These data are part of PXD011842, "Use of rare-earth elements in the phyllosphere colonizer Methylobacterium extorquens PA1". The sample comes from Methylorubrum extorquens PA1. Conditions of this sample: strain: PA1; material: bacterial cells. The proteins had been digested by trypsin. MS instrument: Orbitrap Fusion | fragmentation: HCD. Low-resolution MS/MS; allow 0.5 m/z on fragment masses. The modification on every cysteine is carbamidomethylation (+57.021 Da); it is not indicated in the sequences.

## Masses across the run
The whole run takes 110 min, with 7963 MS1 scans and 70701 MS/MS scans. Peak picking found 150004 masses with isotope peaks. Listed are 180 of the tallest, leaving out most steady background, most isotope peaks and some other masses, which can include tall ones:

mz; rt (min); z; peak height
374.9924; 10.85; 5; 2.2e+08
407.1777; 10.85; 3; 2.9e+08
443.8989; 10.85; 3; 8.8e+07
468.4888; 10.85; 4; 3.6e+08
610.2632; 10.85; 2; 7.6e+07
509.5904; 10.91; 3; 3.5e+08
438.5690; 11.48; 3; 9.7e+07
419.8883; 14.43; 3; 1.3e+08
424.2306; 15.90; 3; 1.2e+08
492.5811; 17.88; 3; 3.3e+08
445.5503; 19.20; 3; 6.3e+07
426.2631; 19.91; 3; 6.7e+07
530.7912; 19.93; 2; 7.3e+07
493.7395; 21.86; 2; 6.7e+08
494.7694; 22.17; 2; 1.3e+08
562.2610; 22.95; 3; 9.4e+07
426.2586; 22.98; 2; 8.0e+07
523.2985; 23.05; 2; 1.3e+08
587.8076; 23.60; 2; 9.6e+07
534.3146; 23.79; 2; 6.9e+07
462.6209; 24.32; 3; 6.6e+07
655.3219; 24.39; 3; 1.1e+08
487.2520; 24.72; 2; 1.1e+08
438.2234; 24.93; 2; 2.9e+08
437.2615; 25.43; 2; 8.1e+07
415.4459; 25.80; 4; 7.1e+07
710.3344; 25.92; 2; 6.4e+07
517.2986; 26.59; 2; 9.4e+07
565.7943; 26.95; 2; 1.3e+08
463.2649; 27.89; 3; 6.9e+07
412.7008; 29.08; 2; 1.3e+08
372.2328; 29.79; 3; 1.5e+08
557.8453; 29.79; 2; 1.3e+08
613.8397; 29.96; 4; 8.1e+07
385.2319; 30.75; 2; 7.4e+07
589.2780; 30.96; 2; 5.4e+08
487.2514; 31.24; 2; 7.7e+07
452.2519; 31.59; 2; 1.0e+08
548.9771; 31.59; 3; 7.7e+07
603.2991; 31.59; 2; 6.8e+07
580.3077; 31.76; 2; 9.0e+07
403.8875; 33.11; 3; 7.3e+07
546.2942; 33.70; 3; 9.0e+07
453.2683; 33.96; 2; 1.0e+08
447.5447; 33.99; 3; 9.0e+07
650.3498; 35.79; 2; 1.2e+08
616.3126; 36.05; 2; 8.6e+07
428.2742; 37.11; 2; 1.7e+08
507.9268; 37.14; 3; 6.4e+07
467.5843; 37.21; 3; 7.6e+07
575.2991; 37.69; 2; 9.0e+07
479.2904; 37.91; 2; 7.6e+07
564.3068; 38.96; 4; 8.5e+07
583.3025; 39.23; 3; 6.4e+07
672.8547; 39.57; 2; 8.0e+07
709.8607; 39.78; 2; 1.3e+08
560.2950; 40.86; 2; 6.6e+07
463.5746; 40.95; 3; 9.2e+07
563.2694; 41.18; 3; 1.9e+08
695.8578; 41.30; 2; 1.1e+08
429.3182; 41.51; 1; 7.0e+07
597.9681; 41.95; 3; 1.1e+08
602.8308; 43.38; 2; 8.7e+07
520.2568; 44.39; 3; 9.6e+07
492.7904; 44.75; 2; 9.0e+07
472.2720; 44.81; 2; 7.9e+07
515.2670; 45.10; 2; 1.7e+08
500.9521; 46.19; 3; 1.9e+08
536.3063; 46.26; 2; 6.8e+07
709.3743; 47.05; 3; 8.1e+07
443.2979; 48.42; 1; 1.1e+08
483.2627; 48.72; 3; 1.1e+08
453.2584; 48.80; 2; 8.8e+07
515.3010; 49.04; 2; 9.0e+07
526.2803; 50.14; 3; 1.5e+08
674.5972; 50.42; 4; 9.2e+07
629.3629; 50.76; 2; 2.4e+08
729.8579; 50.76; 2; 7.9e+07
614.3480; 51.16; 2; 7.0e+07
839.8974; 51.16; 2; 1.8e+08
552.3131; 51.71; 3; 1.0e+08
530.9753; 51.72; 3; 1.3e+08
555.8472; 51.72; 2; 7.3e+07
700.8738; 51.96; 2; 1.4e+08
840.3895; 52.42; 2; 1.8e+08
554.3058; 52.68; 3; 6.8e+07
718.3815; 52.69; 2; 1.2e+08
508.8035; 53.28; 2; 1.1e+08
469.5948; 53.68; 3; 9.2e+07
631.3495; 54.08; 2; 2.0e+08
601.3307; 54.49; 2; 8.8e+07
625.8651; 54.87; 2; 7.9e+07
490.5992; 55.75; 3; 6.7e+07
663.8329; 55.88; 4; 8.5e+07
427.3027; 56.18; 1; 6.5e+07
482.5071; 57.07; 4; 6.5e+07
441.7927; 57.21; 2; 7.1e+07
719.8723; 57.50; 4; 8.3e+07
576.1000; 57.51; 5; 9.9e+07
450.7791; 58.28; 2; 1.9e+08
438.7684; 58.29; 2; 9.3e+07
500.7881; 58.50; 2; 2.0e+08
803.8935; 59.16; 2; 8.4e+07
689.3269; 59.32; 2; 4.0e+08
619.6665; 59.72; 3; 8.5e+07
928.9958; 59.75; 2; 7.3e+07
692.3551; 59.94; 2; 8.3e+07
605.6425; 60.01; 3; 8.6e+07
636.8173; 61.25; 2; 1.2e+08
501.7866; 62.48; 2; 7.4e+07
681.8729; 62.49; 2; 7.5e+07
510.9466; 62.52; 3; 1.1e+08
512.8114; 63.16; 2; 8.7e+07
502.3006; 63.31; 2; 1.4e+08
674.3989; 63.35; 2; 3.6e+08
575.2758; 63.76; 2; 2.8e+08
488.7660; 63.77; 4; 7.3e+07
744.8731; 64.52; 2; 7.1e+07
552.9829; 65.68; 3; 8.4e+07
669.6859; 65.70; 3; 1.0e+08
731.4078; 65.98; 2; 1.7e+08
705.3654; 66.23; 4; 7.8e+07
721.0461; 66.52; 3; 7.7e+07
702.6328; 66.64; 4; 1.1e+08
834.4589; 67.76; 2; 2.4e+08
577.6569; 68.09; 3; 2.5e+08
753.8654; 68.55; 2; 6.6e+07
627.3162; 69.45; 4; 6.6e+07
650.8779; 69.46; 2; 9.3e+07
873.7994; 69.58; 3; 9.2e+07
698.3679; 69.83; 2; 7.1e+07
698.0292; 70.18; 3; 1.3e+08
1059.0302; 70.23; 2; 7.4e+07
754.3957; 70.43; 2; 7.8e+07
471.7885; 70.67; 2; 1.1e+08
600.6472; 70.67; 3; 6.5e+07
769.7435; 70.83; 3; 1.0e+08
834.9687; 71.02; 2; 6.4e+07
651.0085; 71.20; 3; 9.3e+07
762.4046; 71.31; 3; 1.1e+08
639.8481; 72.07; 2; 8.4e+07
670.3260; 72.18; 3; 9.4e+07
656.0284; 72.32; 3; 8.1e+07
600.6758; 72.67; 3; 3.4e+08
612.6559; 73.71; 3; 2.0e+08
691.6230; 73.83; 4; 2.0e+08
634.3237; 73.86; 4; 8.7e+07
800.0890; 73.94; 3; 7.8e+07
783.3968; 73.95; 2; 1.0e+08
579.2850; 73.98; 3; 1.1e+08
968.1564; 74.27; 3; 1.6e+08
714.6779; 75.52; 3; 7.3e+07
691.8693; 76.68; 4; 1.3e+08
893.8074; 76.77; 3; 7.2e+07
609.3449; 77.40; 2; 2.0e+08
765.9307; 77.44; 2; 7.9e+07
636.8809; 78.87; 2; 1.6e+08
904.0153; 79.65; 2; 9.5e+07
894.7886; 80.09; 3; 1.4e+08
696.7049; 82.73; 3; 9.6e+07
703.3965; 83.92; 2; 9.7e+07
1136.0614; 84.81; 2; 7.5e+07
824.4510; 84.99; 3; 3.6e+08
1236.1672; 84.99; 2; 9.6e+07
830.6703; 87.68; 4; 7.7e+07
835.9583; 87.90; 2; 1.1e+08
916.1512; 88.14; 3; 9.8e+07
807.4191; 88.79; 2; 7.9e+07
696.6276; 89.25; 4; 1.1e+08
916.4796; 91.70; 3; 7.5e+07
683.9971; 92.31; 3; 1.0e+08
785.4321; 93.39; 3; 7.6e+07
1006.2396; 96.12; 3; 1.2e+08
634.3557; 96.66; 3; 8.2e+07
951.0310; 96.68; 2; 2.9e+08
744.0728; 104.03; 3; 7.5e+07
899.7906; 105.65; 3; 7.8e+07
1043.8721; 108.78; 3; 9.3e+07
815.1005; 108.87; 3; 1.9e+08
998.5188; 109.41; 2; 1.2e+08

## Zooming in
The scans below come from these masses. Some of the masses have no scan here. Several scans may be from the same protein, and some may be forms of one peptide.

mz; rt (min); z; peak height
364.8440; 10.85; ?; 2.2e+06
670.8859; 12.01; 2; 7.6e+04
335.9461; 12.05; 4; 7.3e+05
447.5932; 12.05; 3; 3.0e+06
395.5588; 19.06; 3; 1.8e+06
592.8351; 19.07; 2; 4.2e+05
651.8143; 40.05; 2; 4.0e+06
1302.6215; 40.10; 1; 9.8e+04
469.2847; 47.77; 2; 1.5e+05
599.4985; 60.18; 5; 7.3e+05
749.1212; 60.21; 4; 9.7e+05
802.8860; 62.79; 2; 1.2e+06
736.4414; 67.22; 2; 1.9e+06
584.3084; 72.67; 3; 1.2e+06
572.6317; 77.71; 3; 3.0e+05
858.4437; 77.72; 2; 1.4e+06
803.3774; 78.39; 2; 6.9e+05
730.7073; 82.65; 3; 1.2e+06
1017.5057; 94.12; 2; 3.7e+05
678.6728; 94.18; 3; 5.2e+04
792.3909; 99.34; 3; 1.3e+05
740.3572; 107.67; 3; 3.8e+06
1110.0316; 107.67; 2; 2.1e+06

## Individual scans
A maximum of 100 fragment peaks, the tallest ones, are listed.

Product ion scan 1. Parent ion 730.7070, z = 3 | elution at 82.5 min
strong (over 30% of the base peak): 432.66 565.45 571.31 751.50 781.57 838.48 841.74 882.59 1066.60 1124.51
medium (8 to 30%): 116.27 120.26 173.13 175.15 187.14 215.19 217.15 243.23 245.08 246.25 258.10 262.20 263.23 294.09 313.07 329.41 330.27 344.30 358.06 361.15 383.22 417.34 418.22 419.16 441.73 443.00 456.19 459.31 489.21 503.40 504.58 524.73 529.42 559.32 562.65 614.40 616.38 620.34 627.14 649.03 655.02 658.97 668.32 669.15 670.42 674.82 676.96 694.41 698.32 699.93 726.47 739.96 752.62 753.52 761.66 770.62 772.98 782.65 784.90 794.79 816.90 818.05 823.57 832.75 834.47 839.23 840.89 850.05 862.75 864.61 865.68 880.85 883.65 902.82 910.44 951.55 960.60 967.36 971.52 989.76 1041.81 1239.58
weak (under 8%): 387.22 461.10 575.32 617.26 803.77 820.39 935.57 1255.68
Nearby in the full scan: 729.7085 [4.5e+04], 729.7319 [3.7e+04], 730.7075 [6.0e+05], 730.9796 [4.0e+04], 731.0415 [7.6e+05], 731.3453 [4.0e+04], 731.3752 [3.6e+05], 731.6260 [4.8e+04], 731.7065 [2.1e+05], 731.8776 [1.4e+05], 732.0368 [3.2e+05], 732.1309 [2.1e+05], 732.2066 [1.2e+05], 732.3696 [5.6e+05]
Fragment ions: y1 (175.15) | y2 (262.20) | y3 (361.15) | y4 (418.22) | y5 (565.45) | y6 (694.41) | y7 (751.50) | y8 (838.48) | y9 (951.55) | y10 (1066.60) | y12^2 (655.02) | b4 (456.19) | b5 (571.31) | b6 (668.32) | b7 (781.57) | b8 (882.59) | b10 (1124.51) | b11 (1239.58) | b11^2 (620.34) | b12^2 (676.96) | y3-NH3 (344.30) | y8-H2O (820.39) | b8-H2O (864.61) | imm F (120.26) | y7 isotope (752.62) | b7 isotope (782.65) | b8 isotope (883.65)
Likeliest peptide: RLADDPITLEDLSGEFGVSR [very strong, 99%]
Source protein: RNA polymerase sigma factor RpoH (rpoH, A0A1S1NZY0, Methylorubrum extorquens)

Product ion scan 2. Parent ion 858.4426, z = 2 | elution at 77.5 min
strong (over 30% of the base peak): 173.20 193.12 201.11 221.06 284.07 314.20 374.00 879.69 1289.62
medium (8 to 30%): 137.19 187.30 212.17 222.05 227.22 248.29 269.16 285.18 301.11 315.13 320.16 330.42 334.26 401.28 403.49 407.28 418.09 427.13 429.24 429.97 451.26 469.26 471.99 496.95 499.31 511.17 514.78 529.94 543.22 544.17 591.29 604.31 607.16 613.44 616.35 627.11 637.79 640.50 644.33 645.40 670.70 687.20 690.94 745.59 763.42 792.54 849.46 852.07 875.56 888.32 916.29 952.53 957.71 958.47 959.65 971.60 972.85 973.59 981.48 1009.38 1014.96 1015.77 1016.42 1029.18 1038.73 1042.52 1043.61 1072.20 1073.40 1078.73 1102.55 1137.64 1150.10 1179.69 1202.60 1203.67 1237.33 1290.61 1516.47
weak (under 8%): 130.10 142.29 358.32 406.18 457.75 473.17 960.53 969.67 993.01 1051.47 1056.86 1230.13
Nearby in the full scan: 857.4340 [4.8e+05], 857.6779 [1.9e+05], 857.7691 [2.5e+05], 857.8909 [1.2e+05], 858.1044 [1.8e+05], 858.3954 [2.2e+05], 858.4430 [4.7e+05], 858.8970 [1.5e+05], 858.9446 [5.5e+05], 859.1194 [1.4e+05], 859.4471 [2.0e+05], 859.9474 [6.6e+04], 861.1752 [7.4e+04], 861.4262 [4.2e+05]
Fragment ions: y5 (544.17) | y6 (645.40) | y7 (792.54) | y8 (879.69) | y9 (1042.52) | y10 (1202.60) | y11 (1289.62) | b2 (201.11) | b3 (314.20) | a2 (173.20) | precursor-H2O^2 (849.46) | y9 isotope (1043.61) | y10 isotope (1203.67) | y11 isotope (1290.61)
Likeliest peptide: SLLISCYSFTAVAQR [very strong, 99%]
Source protein: Enoyl-[acyl-carrier-protein] reductase [NADH] (Mchl_4661, B7KQ42, Methylorubrum extorquens)

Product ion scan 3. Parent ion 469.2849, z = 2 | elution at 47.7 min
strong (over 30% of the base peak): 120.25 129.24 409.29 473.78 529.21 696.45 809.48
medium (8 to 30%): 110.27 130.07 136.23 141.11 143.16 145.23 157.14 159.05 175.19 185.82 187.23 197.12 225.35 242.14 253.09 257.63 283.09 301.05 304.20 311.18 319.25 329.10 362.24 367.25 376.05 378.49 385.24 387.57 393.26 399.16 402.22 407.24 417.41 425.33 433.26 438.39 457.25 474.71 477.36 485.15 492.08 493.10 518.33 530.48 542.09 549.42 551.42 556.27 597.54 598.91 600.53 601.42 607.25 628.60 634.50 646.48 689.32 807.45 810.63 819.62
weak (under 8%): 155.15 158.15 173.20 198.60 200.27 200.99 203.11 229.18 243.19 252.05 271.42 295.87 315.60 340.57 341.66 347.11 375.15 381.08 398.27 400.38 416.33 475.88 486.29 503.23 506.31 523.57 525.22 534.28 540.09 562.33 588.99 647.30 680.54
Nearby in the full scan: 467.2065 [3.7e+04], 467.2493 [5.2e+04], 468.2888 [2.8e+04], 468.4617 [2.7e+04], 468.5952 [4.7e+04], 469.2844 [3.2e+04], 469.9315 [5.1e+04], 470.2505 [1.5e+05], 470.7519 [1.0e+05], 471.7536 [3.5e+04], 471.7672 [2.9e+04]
Fragment ions: y1 (175.19) | y3 (402.22) | y4 (549.42) | y5 (696.45) | y6 (809.48) | b2 (242.14) | y1-H2O (157.14) | y3-NH3 (385.24) | b4-H2O (518.33) | imm F (120.25) | y6 isotope (810.63)
Likeliest peptide: KLFFNLR [strong, 85%]
Source protein: RNA polymerase sigma factor RpoH (rpoH, A0A1S1NZY0, Methylorubrum extorquens)

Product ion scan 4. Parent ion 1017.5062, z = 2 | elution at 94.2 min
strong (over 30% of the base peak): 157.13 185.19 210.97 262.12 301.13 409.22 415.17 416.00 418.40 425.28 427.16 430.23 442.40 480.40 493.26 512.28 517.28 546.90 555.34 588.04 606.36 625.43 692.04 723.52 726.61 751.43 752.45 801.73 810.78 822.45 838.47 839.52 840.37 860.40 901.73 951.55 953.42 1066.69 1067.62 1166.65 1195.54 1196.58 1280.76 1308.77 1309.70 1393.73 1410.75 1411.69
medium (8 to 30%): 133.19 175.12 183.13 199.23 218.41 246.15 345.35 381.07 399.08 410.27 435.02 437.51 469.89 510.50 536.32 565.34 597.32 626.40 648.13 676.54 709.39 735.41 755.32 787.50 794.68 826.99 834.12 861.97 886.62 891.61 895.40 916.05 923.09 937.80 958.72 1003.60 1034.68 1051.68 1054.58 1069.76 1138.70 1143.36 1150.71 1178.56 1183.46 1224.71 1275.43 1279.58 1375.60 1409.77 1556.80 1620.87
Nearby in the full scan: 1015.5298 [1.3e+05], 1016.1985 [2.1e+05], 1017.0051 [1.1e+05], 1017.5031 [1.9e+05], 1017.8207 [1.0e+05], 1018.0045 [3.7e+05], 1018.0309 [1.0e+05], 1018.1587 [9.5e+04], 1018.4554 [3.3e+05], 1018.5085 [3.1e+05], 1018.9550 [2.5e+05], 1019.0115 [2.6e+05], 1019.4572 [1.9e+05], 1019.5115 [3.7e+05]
Compared with scan 1, this peptide measures about 156.10 Da lighter. Recurring here: that scan's y1, y2, y4, y5, y7, y8, y9 and y10. Shifted by that mass: scan 1's b5 to 415.17 (b4 here), b6 to 512.28 (b5 here), b7 to 625.43 (b6 here), b8 to 726.61 (b7 here).
Fragment ions: y1 (175.12) | y2 (262.12) | y4 (418.40) | y5 (565.34) | y7 (751.43) | y8 (838.47) | y9 (951.55) | y10 (1066.69) | y11 (1195.54) | y12 (1308.77) | y13 (1409.77) | y15^2 (810.78) | b2 (185.19) | b4 (415.17) | b5 (512.28) | b6 (625.43) | b7 (726.61) | b11 (1196.58) | a6 (597.32) | a2 or y1-H2O (157.13) | b11-H2O or y11-NH3 (1178.56) | b6 isotope (626.40) | y10 isotope (1067.62)
Likeliest peptide: LADDPITLEDLSGEFGVSR [very strong, 99%]
Source protein: RNA polymerase sigma factor RpoH (rpoH, A0A1S1NZY0, Methylorubrum extorquens)

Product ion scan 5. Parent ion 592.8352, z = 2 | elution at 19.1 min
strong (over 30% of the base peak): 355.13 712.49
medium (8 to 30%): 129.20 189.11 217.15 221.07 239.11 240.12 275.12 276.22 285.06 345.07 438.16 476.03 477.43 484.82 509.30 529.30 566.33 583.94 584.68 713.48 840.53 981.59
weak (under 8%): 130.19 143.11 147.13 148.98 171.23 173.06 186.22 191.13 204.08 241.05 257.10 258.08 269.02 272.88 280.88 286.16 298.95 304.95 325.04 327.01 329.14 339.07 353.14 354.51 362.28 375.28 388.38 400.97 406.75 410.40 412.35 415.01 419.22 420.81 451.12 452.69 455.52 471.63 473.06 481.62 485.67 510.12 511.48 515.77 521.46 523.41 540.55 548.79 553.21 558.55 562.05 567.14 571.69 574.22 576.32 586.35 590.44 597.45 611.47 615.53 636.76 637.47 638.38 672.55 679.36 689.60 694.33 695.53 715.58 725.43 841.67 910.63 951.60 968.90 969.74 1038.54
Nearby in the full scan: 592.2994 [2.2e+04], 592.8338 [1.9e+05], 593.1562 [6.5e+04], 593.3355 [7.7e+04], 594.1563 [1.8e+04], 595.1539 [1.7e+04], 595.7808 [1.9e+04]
Fragment ions: y1 (147.13) | y2 (204.08) | y3 (275.12) | y4 (388.38) | y8 (712.49) | y9 (840.53) | y10^2 (484.82) | b2 (217.15) | b3 (345.07) | b10 (981.59) | b11 (1038.54) | y1-H2O (129.20) | y10-NH3 (951.60) | b5-NH3 (553.21) | a2 (189.11) | precursor-H2O^2 (583.94) | precursor-NH3^2 (584.68) | y8 isotope (713.48) | y9 isotope (841.67)
Likeliest peptide: SEQKPGGLLAGK [very strong, 99%]
Source protein: Enoyl-[acyl-carrier-protein] reductase [NADH] (Mchl_4661, B7KQ42, Methylorubrum extorquens)

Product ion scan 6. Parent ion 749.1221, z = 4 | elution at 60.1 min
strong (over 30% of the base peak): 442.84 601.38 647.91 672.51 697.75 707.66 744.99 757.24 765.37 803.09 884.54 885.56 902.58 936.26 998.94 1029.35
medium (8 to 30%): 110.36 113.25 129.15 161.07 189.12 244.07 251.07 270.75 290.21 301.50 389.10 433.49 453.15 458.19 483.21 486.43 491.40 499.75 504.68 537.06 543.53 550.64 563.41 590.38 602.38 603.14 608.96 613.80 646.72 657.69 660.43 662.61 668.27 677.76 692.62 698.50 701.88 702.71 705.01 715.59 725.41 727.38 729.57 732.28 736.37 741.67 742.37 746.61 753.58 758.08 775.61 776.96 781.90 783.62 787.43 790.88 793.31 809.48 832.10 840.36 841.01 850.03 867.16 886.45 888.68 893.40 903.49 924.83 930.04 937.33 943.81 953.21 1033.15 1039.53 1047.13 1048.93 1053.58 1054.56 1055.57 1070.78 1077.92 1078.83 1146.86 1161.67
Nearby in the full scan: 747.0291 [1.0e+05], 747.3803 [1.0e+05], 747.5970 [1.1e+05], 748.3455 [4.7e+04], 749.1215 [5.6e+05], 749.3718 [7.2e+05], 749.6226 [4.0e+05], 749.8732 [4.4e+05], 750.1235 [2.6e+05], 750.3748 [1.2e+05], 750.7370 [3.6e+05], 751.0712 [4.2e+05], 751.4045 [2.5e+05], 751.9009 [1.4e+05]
Fragment ions: y5 (601.38) | y6 (672.51) | y7 (787.43) | y8 (884.54) | y8^2 (442.84) | y13^2 (707.66) | y14^2 (757.24) | y18^3 (647.91) | y21^2 (1146.86) | y25^3 (902.58) | b2 (189.12) | b3 (290.21) | b10 (1053.58) | b14^2 (741.67) | b15^2 (790.88) | b19^2 (998.94) | b22^2 (1161.67) | a2 (161.07) | precursor-H2O^4 (744.99) | imm H (110.36) | y5 isotope (602.38) | y8 isotope (885.56) | b10 isotope (1054.56)
Likeliest peptide: GMTGEILHVDAGYHVVGMKNPDAPDITR [very strong, 99%]
Source protein: Enoyl-[acyl-carrier-protein] reductase [NADH] (Mchl_4661, B7KQ42, Methylorubrum extorquens)

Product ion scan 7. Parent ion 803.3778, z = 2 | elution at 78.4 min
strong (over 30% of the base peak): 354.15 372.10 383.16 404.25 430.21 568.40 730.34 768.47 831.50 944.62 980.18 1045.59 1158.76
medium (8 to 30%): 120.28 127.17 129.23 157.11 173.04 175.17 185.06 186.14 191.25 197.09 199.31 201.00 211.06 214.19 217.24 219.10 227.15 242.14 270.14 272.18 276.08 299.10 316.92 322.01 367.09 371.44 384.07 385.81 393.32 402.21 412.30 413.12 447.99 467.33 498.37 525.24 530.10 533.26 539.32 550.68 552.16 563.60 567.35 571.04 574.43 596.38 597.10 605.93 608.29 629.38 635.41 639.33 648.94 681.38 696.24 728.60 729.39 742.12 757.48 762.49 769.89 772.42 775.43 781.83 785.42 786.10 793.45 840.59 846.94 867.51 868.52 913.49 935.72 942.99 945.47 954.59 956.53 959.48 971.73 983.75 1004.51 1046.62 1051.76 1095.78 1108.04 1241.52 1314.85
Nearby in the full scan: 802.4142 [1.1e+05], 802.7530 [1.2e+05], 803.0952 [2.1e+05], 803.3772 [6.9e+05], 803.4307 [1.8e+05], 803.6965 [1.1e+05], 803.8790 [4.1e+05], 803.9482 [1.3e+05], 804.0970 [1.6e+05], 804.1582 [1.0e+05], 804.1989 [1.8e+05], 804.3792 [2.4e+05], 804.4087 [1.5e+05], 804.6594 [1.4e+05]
Fragment ions: y2 (276.08) | y4 (404.25) | y5 (567.35) | y6 (730.34) | y7 (831.50) | y8 (944.62) | y9 (1045.59) | y10 (1158.76) | b2 (173.04) | b8 (775.43) | y1-H2O (129.23) | b4-H2O (299.10) | b5-H2O (430.21) | b8-H2O (757.48) | b12-H2O (1241.52) | a6 (533.26) | y8 isotope (945.47) | y9 isotope (1046.62)
Likeliest peptide: N[Deamidated]GGSMLTLTYYGAEK [very strong, 99%]
Source protein: Enoyl-[acyl-carrier-protein] reductase [NADH] (Mchl_4661, B7KQ42, Methylorubrum extorquens)

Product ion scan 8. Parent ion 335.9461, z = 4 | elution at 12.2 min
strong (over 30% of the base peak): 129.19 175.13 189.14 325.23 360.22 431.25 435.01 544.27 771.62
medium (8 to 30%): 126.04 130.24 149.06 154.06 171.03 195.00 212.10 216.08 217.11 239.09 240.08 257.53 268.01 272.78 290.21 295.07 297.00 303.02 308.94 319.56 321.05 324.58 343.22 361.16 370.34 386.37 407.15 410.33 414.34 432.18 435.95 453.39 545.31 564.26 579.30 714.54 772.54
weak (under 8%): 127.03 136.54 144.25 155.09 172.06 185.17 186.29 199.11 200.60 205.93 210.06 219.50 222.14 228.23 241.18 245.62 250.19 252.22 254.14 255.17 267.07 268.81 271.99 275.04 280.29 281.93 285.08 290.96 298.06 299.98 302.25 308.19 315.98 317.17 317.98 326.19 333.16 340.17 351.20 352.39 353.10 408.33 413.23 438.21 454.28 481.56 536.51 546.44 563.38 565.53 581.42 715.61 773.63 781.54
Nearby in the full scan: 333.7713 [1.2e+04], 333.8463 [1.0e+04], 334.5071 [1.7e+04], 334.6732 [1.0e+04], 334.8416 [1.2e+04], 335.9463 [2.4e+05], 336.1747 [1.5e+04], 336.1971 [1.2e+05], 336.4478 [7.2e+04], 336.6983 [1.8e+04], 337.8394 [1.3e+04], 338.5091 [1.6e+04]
Against scan 5, this peptide measures about 156.10 Da heavier. The peaks in common include that scan's b2. Moved by the same mass: scan 5's y2 to 360.22 (y3 here), y3 to 431.25 (y4 here), y4 to 544.27 (y5 here).
Fragment ions: y1 (175.13) | y3 (360.22) | y4 (431.25) | y4^2 (216.08) | y5 (544.27) | y5^2 (272.78) | y7 (714.54) | y8 (771.62) | y8^2 (386.37) | y9^2 (435.01) | b2 (217.11) | a2 (189.14) | y3 isotope (361.16) | y4 isotope (432.18) | y5 isotope (545.31) | y7 isotope (715.61) | y8 isotope (772.54)
Likeliest peptide: SEQKPGGLLAGKR [very strong, 99%]
Source protein: Enoyl-[acyl-carrier-protein] reductase [NADH] (Mchl_4661, B7KQ42, Methylorubrum extorquens)

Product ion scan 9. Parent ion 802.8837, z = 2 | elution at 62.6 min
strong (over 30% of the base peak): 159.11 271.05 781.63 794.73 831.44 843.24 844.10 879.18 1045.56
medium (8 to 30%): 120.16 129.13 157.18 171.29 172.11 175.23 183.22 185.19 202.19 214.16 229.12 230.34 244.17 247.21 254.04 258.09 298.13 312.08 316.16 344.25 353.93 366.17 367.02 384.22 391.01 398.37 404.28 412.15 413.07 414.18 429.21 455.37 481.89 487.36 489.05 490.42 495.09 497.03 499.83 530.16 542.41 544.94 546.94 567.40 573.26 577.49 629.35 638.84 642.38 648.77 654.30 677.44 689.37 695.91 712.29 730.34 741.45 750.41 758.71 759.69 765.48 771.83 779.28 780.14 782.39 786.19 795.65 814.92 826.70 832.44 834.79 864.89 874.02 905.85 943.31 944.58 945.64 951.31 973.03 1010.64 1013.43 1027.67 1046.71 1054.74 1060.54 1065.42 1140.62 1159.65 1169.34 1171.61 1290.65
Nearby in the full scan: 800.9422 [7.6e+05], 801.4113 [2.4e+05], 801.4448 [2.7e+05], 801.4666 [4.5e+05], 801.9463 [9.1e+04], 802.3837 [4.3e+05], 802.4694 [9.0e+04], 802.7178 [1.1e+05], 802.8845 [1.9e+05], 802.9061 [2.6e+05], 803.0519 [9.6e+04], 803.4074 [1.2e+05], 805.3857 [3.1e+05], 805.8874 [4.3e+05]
Compared with scan 7, this peptide measures about 0.99 Da lighter. The peaks in common include that scan's y4, y5, y6, y7, y8 and y9.
Fragment ions: y4 (404.28) | y5 (567.40) | y6 (730.34) | y7 (831.44) | y8 (944.58) | y9 (1045.56) | b2 (172.11) | b3 (229.12) | b4 (316.16) | y1-H2O (129.13) | y10-H2O (1140.62) | b4-H2O (298.13) | b5-H2O (429.21) | precursor-NH3^2 (794.73) | y7 isotope (832.44)
Likeliest peptide: NGGSMLTLTYYGAEK [very strong, 99%]
Source protein: Enoyl-[acyl-carrier-protein] reductase [NADH] (Mchl_4661, B7KQ42, Methylorubrum extorquens)

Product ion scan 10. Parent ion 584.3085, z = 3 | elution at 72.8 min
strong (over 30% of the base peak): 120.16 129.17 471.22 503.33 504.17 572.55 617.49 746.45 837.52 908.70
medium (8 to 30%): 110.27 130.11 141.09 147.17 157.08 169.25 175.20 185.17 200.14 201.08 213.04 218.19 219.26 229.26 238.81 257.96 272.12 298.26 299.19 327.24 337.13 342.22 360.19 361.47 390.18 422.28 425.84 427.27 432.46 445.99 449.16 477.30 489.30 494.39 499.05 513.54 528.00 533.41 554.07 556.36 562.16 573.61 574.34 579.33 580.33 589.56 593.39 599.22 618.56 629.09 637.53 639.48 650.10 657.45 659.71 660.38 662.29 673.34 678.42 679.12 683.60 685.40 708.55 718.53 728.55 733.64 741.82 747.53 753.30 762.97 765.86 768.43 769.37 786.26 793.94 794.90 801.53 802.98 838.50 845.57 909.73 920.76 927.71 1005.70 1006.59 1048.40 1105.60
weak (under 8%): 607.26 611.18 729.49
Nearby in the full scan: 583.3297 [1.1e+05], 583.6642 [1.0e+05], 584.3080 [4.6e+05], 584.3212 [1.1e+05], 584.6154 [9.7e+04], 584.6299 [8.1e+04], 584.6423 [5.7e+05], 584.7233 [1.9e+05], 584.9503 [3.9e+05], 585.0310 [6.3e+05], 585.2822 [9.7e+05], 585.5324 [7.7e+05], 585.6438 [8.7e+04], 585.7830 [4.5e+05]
Fragment ions: y1 (147.17) | y2 (218.19) | y4 (432.46) | y6 (708.55) | y7 (837.52) | y8 (908.70) | y9 (1005.70) | y9^2 (503.33) | b5 (617.49) | b6 (746.45) | b7^2 (422.28) | b11^2 (660.38) | y1-H2O (129.17) | a6 (718.53) | b14^2 or y14-H2O^2 (802.98) | imm F (120.16) | b5 isotope (618.56) | b6 isotope (747.53) | y7 isotope (838.50) | y8 isotope (909.73) | y9 isotope (1006.59)
Likeliest peptide: KFPMLEPAEEFTLAK [very strong, 99%]
Source protein: RNA polymerase sigma factor RpoH (rpoH, A0A1S1NZY0, Methylorubrum extorquens)

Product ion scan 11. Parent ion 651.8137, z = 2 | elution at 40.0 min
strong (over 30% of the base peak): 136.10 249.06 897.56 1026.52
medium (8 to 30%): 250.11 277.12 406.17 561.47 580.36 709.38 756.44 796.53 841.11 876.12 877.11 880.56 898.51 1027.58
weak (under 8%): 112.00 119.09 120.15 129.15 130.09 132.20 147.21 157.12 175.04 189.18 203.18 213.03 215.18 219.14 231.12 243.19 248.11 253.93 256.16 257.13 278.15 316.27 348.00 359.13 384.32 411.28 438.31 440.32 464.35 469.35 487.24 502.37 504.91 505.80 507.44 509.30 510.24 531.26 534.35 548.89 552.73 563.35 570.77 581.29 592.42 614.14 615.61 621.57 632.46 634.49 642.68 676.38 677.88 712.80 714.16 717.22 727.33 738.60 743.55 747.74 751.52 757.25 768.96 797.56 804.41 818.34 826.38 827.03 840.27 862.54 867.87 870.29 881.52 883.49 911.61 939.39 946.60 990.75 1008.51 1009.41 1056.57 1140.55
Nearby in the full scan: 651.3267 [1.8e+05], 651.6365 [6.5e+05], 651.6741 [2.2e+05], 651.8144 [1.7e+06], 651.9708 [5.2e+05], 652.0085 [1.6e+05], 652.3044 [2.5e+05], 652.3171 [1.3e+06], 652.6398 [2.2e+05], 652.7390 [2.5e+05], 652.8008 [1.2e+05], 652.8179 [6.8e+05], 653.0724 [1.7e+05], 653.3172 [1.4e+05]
Fragment ions: y1 (147.21) | y2 (248.11) | y4 (509.30) | y5 (580.36) | y6 (709.38) | y7 (796.53) | y8 (897.56) | y9 (1026.52) | b2 (277.12) | b3 (406.17) | y1-H2O (129.15) | y1-NH3 (130.09) | y5-NH3 (563.35) | y9-H2O (1008.51) | y10-H2O^2 (561.47) | a2 (249.06) | imm F (120.15) | y4 isotope (510.24) | y5 isotope (581.29) | y7 isotope (797.56) | y8 isotope (898.51) | y9 isotope (1027.58)
Likeliest peptide: YLETSEANFTK [very strong, 99%]
Source protein: Enoyl-[acyl-carrier-protein] reductase [NADH] (Mchl_4661, B7KQ42, Methylorubrum extorquens)

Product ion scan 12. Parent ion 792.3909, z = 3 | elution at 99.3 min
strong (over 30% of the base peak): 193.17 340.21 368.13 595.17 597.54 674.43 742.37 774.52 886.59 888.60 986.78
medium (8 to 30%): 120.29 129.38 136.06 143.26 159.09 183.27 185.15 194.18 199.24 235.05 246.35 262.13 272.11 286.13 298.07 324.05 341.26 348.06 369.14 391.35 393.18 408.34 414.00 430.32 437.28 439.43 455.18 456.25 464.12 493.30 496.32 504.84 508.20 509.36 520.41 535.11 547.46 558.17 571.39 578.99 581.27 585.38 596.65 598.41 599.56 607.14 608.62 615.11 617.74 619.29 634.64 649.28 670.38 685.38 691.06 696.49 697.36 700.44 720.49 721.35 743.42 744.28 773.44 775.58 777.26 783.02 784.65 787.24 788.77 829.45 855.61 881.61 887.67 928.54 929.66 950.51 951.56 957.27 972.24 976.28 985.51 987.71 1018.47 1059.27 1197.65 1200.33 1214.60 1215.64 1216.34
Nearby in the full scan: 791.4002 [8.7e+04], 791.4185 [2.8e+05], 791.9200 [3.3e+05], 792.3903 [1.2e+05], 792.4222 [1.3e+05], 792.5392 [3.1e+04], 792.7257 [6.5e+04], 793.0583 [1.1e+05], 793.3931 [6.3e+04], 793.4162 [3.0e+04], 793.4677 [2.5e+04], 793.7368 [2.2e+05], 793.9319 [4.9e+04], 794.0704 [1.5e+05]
Fragment ions: y2 (262.13) | y3 (393.18) | y4 (508.20) | y5 (595.17) | y6 (742.37) | y8 (1018.47) | b5 (571.39) | b6 (700.44) | b7 (829.45) | b8 (928.54) | b9 (985.51) | b9^2 (493.30) | b11^2 (608.62) | b3-NH3 (340.21) | imm Y (136.06) | y6 isotope (743.42) | b8 isotope (929.66)
Likeliest peptide: RTVTIEEVGETAAYLFSDMSR [very strong, 99%]
Source protein: Enoyl-[acyl-carrier-protein] reductase [NADH] (Mchl_4661, B7KQ42, Methylorubrum extorquens)

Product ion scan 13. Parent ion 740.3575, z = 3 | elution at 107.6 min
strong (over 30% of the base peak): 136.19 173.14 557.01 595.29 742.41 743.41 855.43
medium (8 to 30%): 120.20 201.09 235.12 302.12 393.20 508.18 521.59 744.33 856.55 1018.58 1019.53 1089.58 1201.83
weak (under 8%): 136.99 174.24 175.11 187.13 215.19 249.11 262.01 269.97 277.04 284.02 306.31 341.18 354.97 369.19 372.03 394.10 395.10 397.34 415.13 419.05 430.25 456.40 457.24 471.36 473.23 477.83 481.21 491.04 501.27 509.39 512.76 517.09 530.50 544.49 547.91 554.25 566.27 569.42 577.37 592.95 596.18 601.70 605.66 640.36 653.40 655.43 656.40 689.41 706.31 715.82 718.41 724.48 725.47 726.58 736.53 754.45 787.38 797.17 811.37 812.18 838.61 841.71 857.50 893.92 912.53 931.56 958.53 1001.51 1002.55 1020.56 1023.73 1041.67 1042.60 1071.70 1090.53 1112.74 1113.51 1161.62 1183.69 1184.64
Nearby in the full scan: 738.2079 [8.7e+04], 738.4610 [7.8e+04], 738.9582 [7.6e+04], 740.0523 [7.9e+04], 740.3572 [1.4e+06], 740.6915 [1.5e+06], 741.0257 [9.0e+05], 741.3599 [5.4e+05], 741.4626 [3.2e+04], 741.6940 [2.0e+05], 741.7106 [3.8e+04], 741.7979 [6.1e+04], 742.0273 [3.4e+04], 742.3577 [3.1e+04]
Relative to scan 12, this peptide measures about 156.10 Da lighter. Recurring here: scan 12's y3, y4, y5, y6 and y8.
Fragment ions: y1 (175.11) | y3 (393.20) | y4 (508.18) | y5 (595.29) | y6 (742.41) | y7 (855.43) | y8 (1018.58) | y9 (1089.58) | b2 (201.09) | b3 (302.12) | b9 (958.53) | b12 (1201.83) | b7-H2O (754.45) | b10-H2O^2 (521.59) | b11-H2O^2 (557.01) | a2 (173.14) | imm F (120.20) | imm Y (136.19) | y3 isotope (394.10) | y5 isotope (596.18) | y6 isotope (743.41) | y8 isotope (1019.53) | y9 isotope (1090.53)
Likeliest peptide: TVTIEEVGETAAYLFSDMSR [very strong, 99%]
Source protein: Enoyl-[acyl-carrier-protein] reductase [NADH] (Mchl_4661, B7KQ42, Methylorubrum extorquens)

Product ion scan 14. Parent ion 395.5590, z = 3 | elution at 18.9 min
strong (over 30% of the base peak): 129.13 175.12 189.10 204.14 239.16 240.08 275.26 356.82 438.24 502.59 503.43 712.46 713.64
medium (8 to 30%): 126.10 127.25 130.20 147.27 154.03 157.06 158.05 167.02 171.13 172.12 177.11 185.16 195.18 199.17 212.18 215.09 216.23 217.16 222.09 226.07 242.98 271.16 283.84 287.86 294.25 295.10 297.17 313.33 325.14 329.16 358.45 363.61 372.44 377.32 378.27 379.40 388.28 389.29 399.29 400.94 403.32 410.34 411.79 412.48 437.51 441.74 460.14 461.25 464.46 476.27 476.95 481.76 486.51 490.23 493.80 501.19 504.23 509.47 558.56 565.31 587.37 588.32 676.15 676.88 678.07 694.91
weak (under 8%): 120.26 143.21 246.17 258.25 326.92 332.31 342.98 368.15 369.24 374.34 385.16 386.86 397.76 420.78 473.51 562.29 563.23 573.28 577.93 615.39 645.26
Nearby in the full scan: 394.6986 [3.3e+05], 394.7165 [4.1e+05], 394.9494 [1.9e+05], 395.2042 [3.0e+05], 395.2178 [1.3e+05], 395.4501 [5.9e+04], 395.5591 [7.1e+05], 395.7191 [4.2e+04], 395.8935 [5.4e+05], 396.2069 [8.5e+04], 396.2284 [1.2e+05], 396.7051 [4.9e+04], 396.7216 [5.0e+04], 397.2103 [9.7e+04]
Same neutral mass as scan 5, at another charge and at about the same time. Shared peaks include that scan's b2, y1, y2, y3, y4 and y8.
Fragment ions: y1 (147.27) | y2 (204.14) | y3 (275.26) | y4 (388.28) | y7 (615.39) | y8 (712.46) | y8^2 (356.82) | y9^2 (420.78) | b2 (217.16) | b7^2 (342.98) | b8^2 (399.29) | y1-H2O (129.13) | y3-NH3 (258.25) | a2 (189.10) | y8 isotope (713.64)
Likeliest peptide: SEQKPGGLLAGK [very strong, 99%]
Source protein: Enoyl-[acyl-carrier-protein] reductase [NADH] (Mchl_4661, B7KQ42, Methylorubrum extorquens)

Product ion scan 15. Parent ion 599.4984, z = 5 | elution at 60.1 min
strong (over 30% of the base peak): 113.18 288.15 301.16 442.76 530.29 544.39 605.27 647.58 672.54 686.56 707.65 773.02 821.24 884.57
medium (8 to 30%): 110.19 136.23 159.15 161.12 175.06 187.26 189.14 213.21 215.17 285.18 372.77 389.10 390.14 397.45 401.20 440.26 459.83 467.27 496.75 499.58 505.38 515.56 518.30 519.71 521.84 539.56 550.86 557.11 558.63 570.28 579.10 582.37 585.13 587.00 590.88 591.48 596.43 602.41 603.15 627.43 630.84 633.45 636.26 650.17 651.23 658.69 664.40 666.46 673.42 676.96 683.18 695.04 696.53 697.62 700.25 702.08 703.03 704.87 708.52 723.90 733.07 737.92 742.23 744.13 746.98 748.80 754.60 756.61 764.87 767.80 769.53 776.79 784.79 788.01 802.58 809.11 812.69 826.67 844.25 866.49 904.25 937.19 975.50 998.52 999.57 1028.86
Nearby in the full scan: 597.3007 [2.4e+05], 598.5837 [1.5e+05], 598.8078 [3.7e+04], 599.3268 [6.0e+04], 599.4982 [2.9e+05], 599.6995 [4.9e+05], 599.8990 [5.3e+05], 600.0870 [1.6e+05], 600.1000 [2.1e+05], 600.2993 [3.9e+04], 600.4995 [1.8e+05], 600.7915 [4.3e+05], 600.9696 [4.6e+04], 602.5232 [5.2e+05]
The same neutral mass as scan 6, at another charge and at about the same time. The peaks in common include scan 6's b2, y6, y8, y8^2 and y13^2.
Fragment ions: y1 (175.06) | y6 (672.54) | y8 (884.57) | y8^2 (442.76) | y13^2 (707.65) | y16^3 (605.27) | y19^2 (1028.86) | b2 (189.14) | b12^2 (591.48) | a2 (161.12) | y9 or b19^2 (998.52) | imm H (110.19) | imm Y (136.23) | y6 isotope (673.42)
Likeliest peptide: GMTGEILHVDAGYHVVGMKNPDAPDITR [very strong, 98%]
Source protein: Enoyl-[acyl-carrier-protein] reductase [NADH] (Mchl_4661, B7KQ42, Methylorubrum extorquens)

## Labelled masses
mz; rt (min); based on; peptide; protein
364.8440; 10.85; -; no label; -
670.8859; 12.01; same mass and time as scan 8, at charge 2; SEQKPGGLLAGKR; Enoyl-[acyl-carrier-protein] reductase [NADH] (B7KQ42)
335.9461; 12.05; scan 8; SEQKPGGLLAGKR; Enoyl-[acyl-carrier-protein] reductase [NADH] (B7KQ42)
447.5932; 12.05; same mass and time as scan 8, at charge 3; SEQKPGGLLAGKR; Enoyl-[acyl-carrier-protein] reductase [NADH] (B7KQ42)
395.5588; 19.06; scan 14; SEQKPGGLLAGK; Enoyl-[acyl-carrier-protein] reductase [NADH] (B7KQ42)
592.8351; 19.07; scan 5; SEQKPGGLLAGK; Enoyl-[acyl-carrier-protein] reductase [NADH] (B7KQ42)
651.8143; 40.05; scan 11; YLETSEANFTK; Enoyl-[acyl-carrier-protein] reductase [NADH] (B7KQ42)
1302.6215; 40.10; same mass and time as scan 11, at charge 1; YLETSEANFTK; Enoyl-[acyl-carrier-protein] reductase [NADH] (B7KQ42)
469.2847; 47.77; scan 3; KLFFNLR; rpoH
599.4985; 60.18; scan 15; GMTGEILHVDAGYHVVGMKNPDAPDITR; Enoyl-[acyl-carrier-protein] reductase [NADH] (B7KQ42)
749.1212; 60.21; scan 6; GMTGEILHVDAGYHVVGMKNPDAPDITR; Enoyl-[acyl-carrier-protein] reductase [NADH] (B7KQ42)
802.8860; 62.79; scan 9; NGGSMLTLTYYGAEK; Enoyl-[acyl-carrier-protein] reductase [NADH] (B7KQ42)
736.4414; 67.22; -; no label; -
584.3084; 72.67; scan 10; KFPMLEPAEEFTLAK; rpoH
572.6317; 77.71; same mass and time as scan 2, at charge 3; SLLISCYSFTAVAQR; Enoyl-[acyl-carrier-protein] reductase [NADH] (B7KQ42)
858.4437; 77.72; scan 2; SLLISCYSFTAVAQR; Enoyl-[acyl-carrier-protein] reductase [NADH] (B7KQ42)
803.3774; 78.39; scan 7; N[Deamidated]GGSMLTLTYYGAEK; Enoyl-[acyl-carrier-protein] reductase [NADH] (B7KQ42)
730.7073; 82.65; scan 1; RLADDPITLEDLSGEFGVSR; rpoH
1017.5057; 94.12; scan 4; LADDPITLEDLSGEFGVSR; rpoH
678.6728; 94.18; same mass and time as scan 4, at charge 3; LADDPITLEDLSGEFGVSR; rpoH
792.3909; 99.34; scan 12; RTVTIEEVGETAAYLFSDMSR; Enoyl-[acyl-carrier-protein] reductase [NADH] (B7KQ42)
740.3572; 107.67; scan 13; TVTIEEVGETAAYLFSDMSR; Enoyl-[acyl-carrier-protein] reductase [NADH] (B7KQ42)
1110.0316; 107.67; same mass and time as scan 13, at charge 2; TVTIEEVGETAAYLFSDMSR; Enoyl-[acyl-carrier-protein] reductase [NADH] (B7KQ42)

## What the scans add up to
- Scans 1, 3, 4 and 10: 4 peptides of RNA polymerase sigma factor RpoH (rpoH, A0A1S1NZY0, Methylorubrum extorquens). These scans cover residues 23-37, 132-138 and 243-262 of its 297 residues.
- Scans 2, 5, 6, 7, 8, 9, 11, 12, 13, 14 and 15: 8 peptides of Enoyl-[acyl-carrier-protein] reductase [NADH] (Mchl_4661, B7KQ42, Methylorubrum extorquens). These scans cover residues 2-14, 111-136, 143-157 and 224-272 of its 275 residues.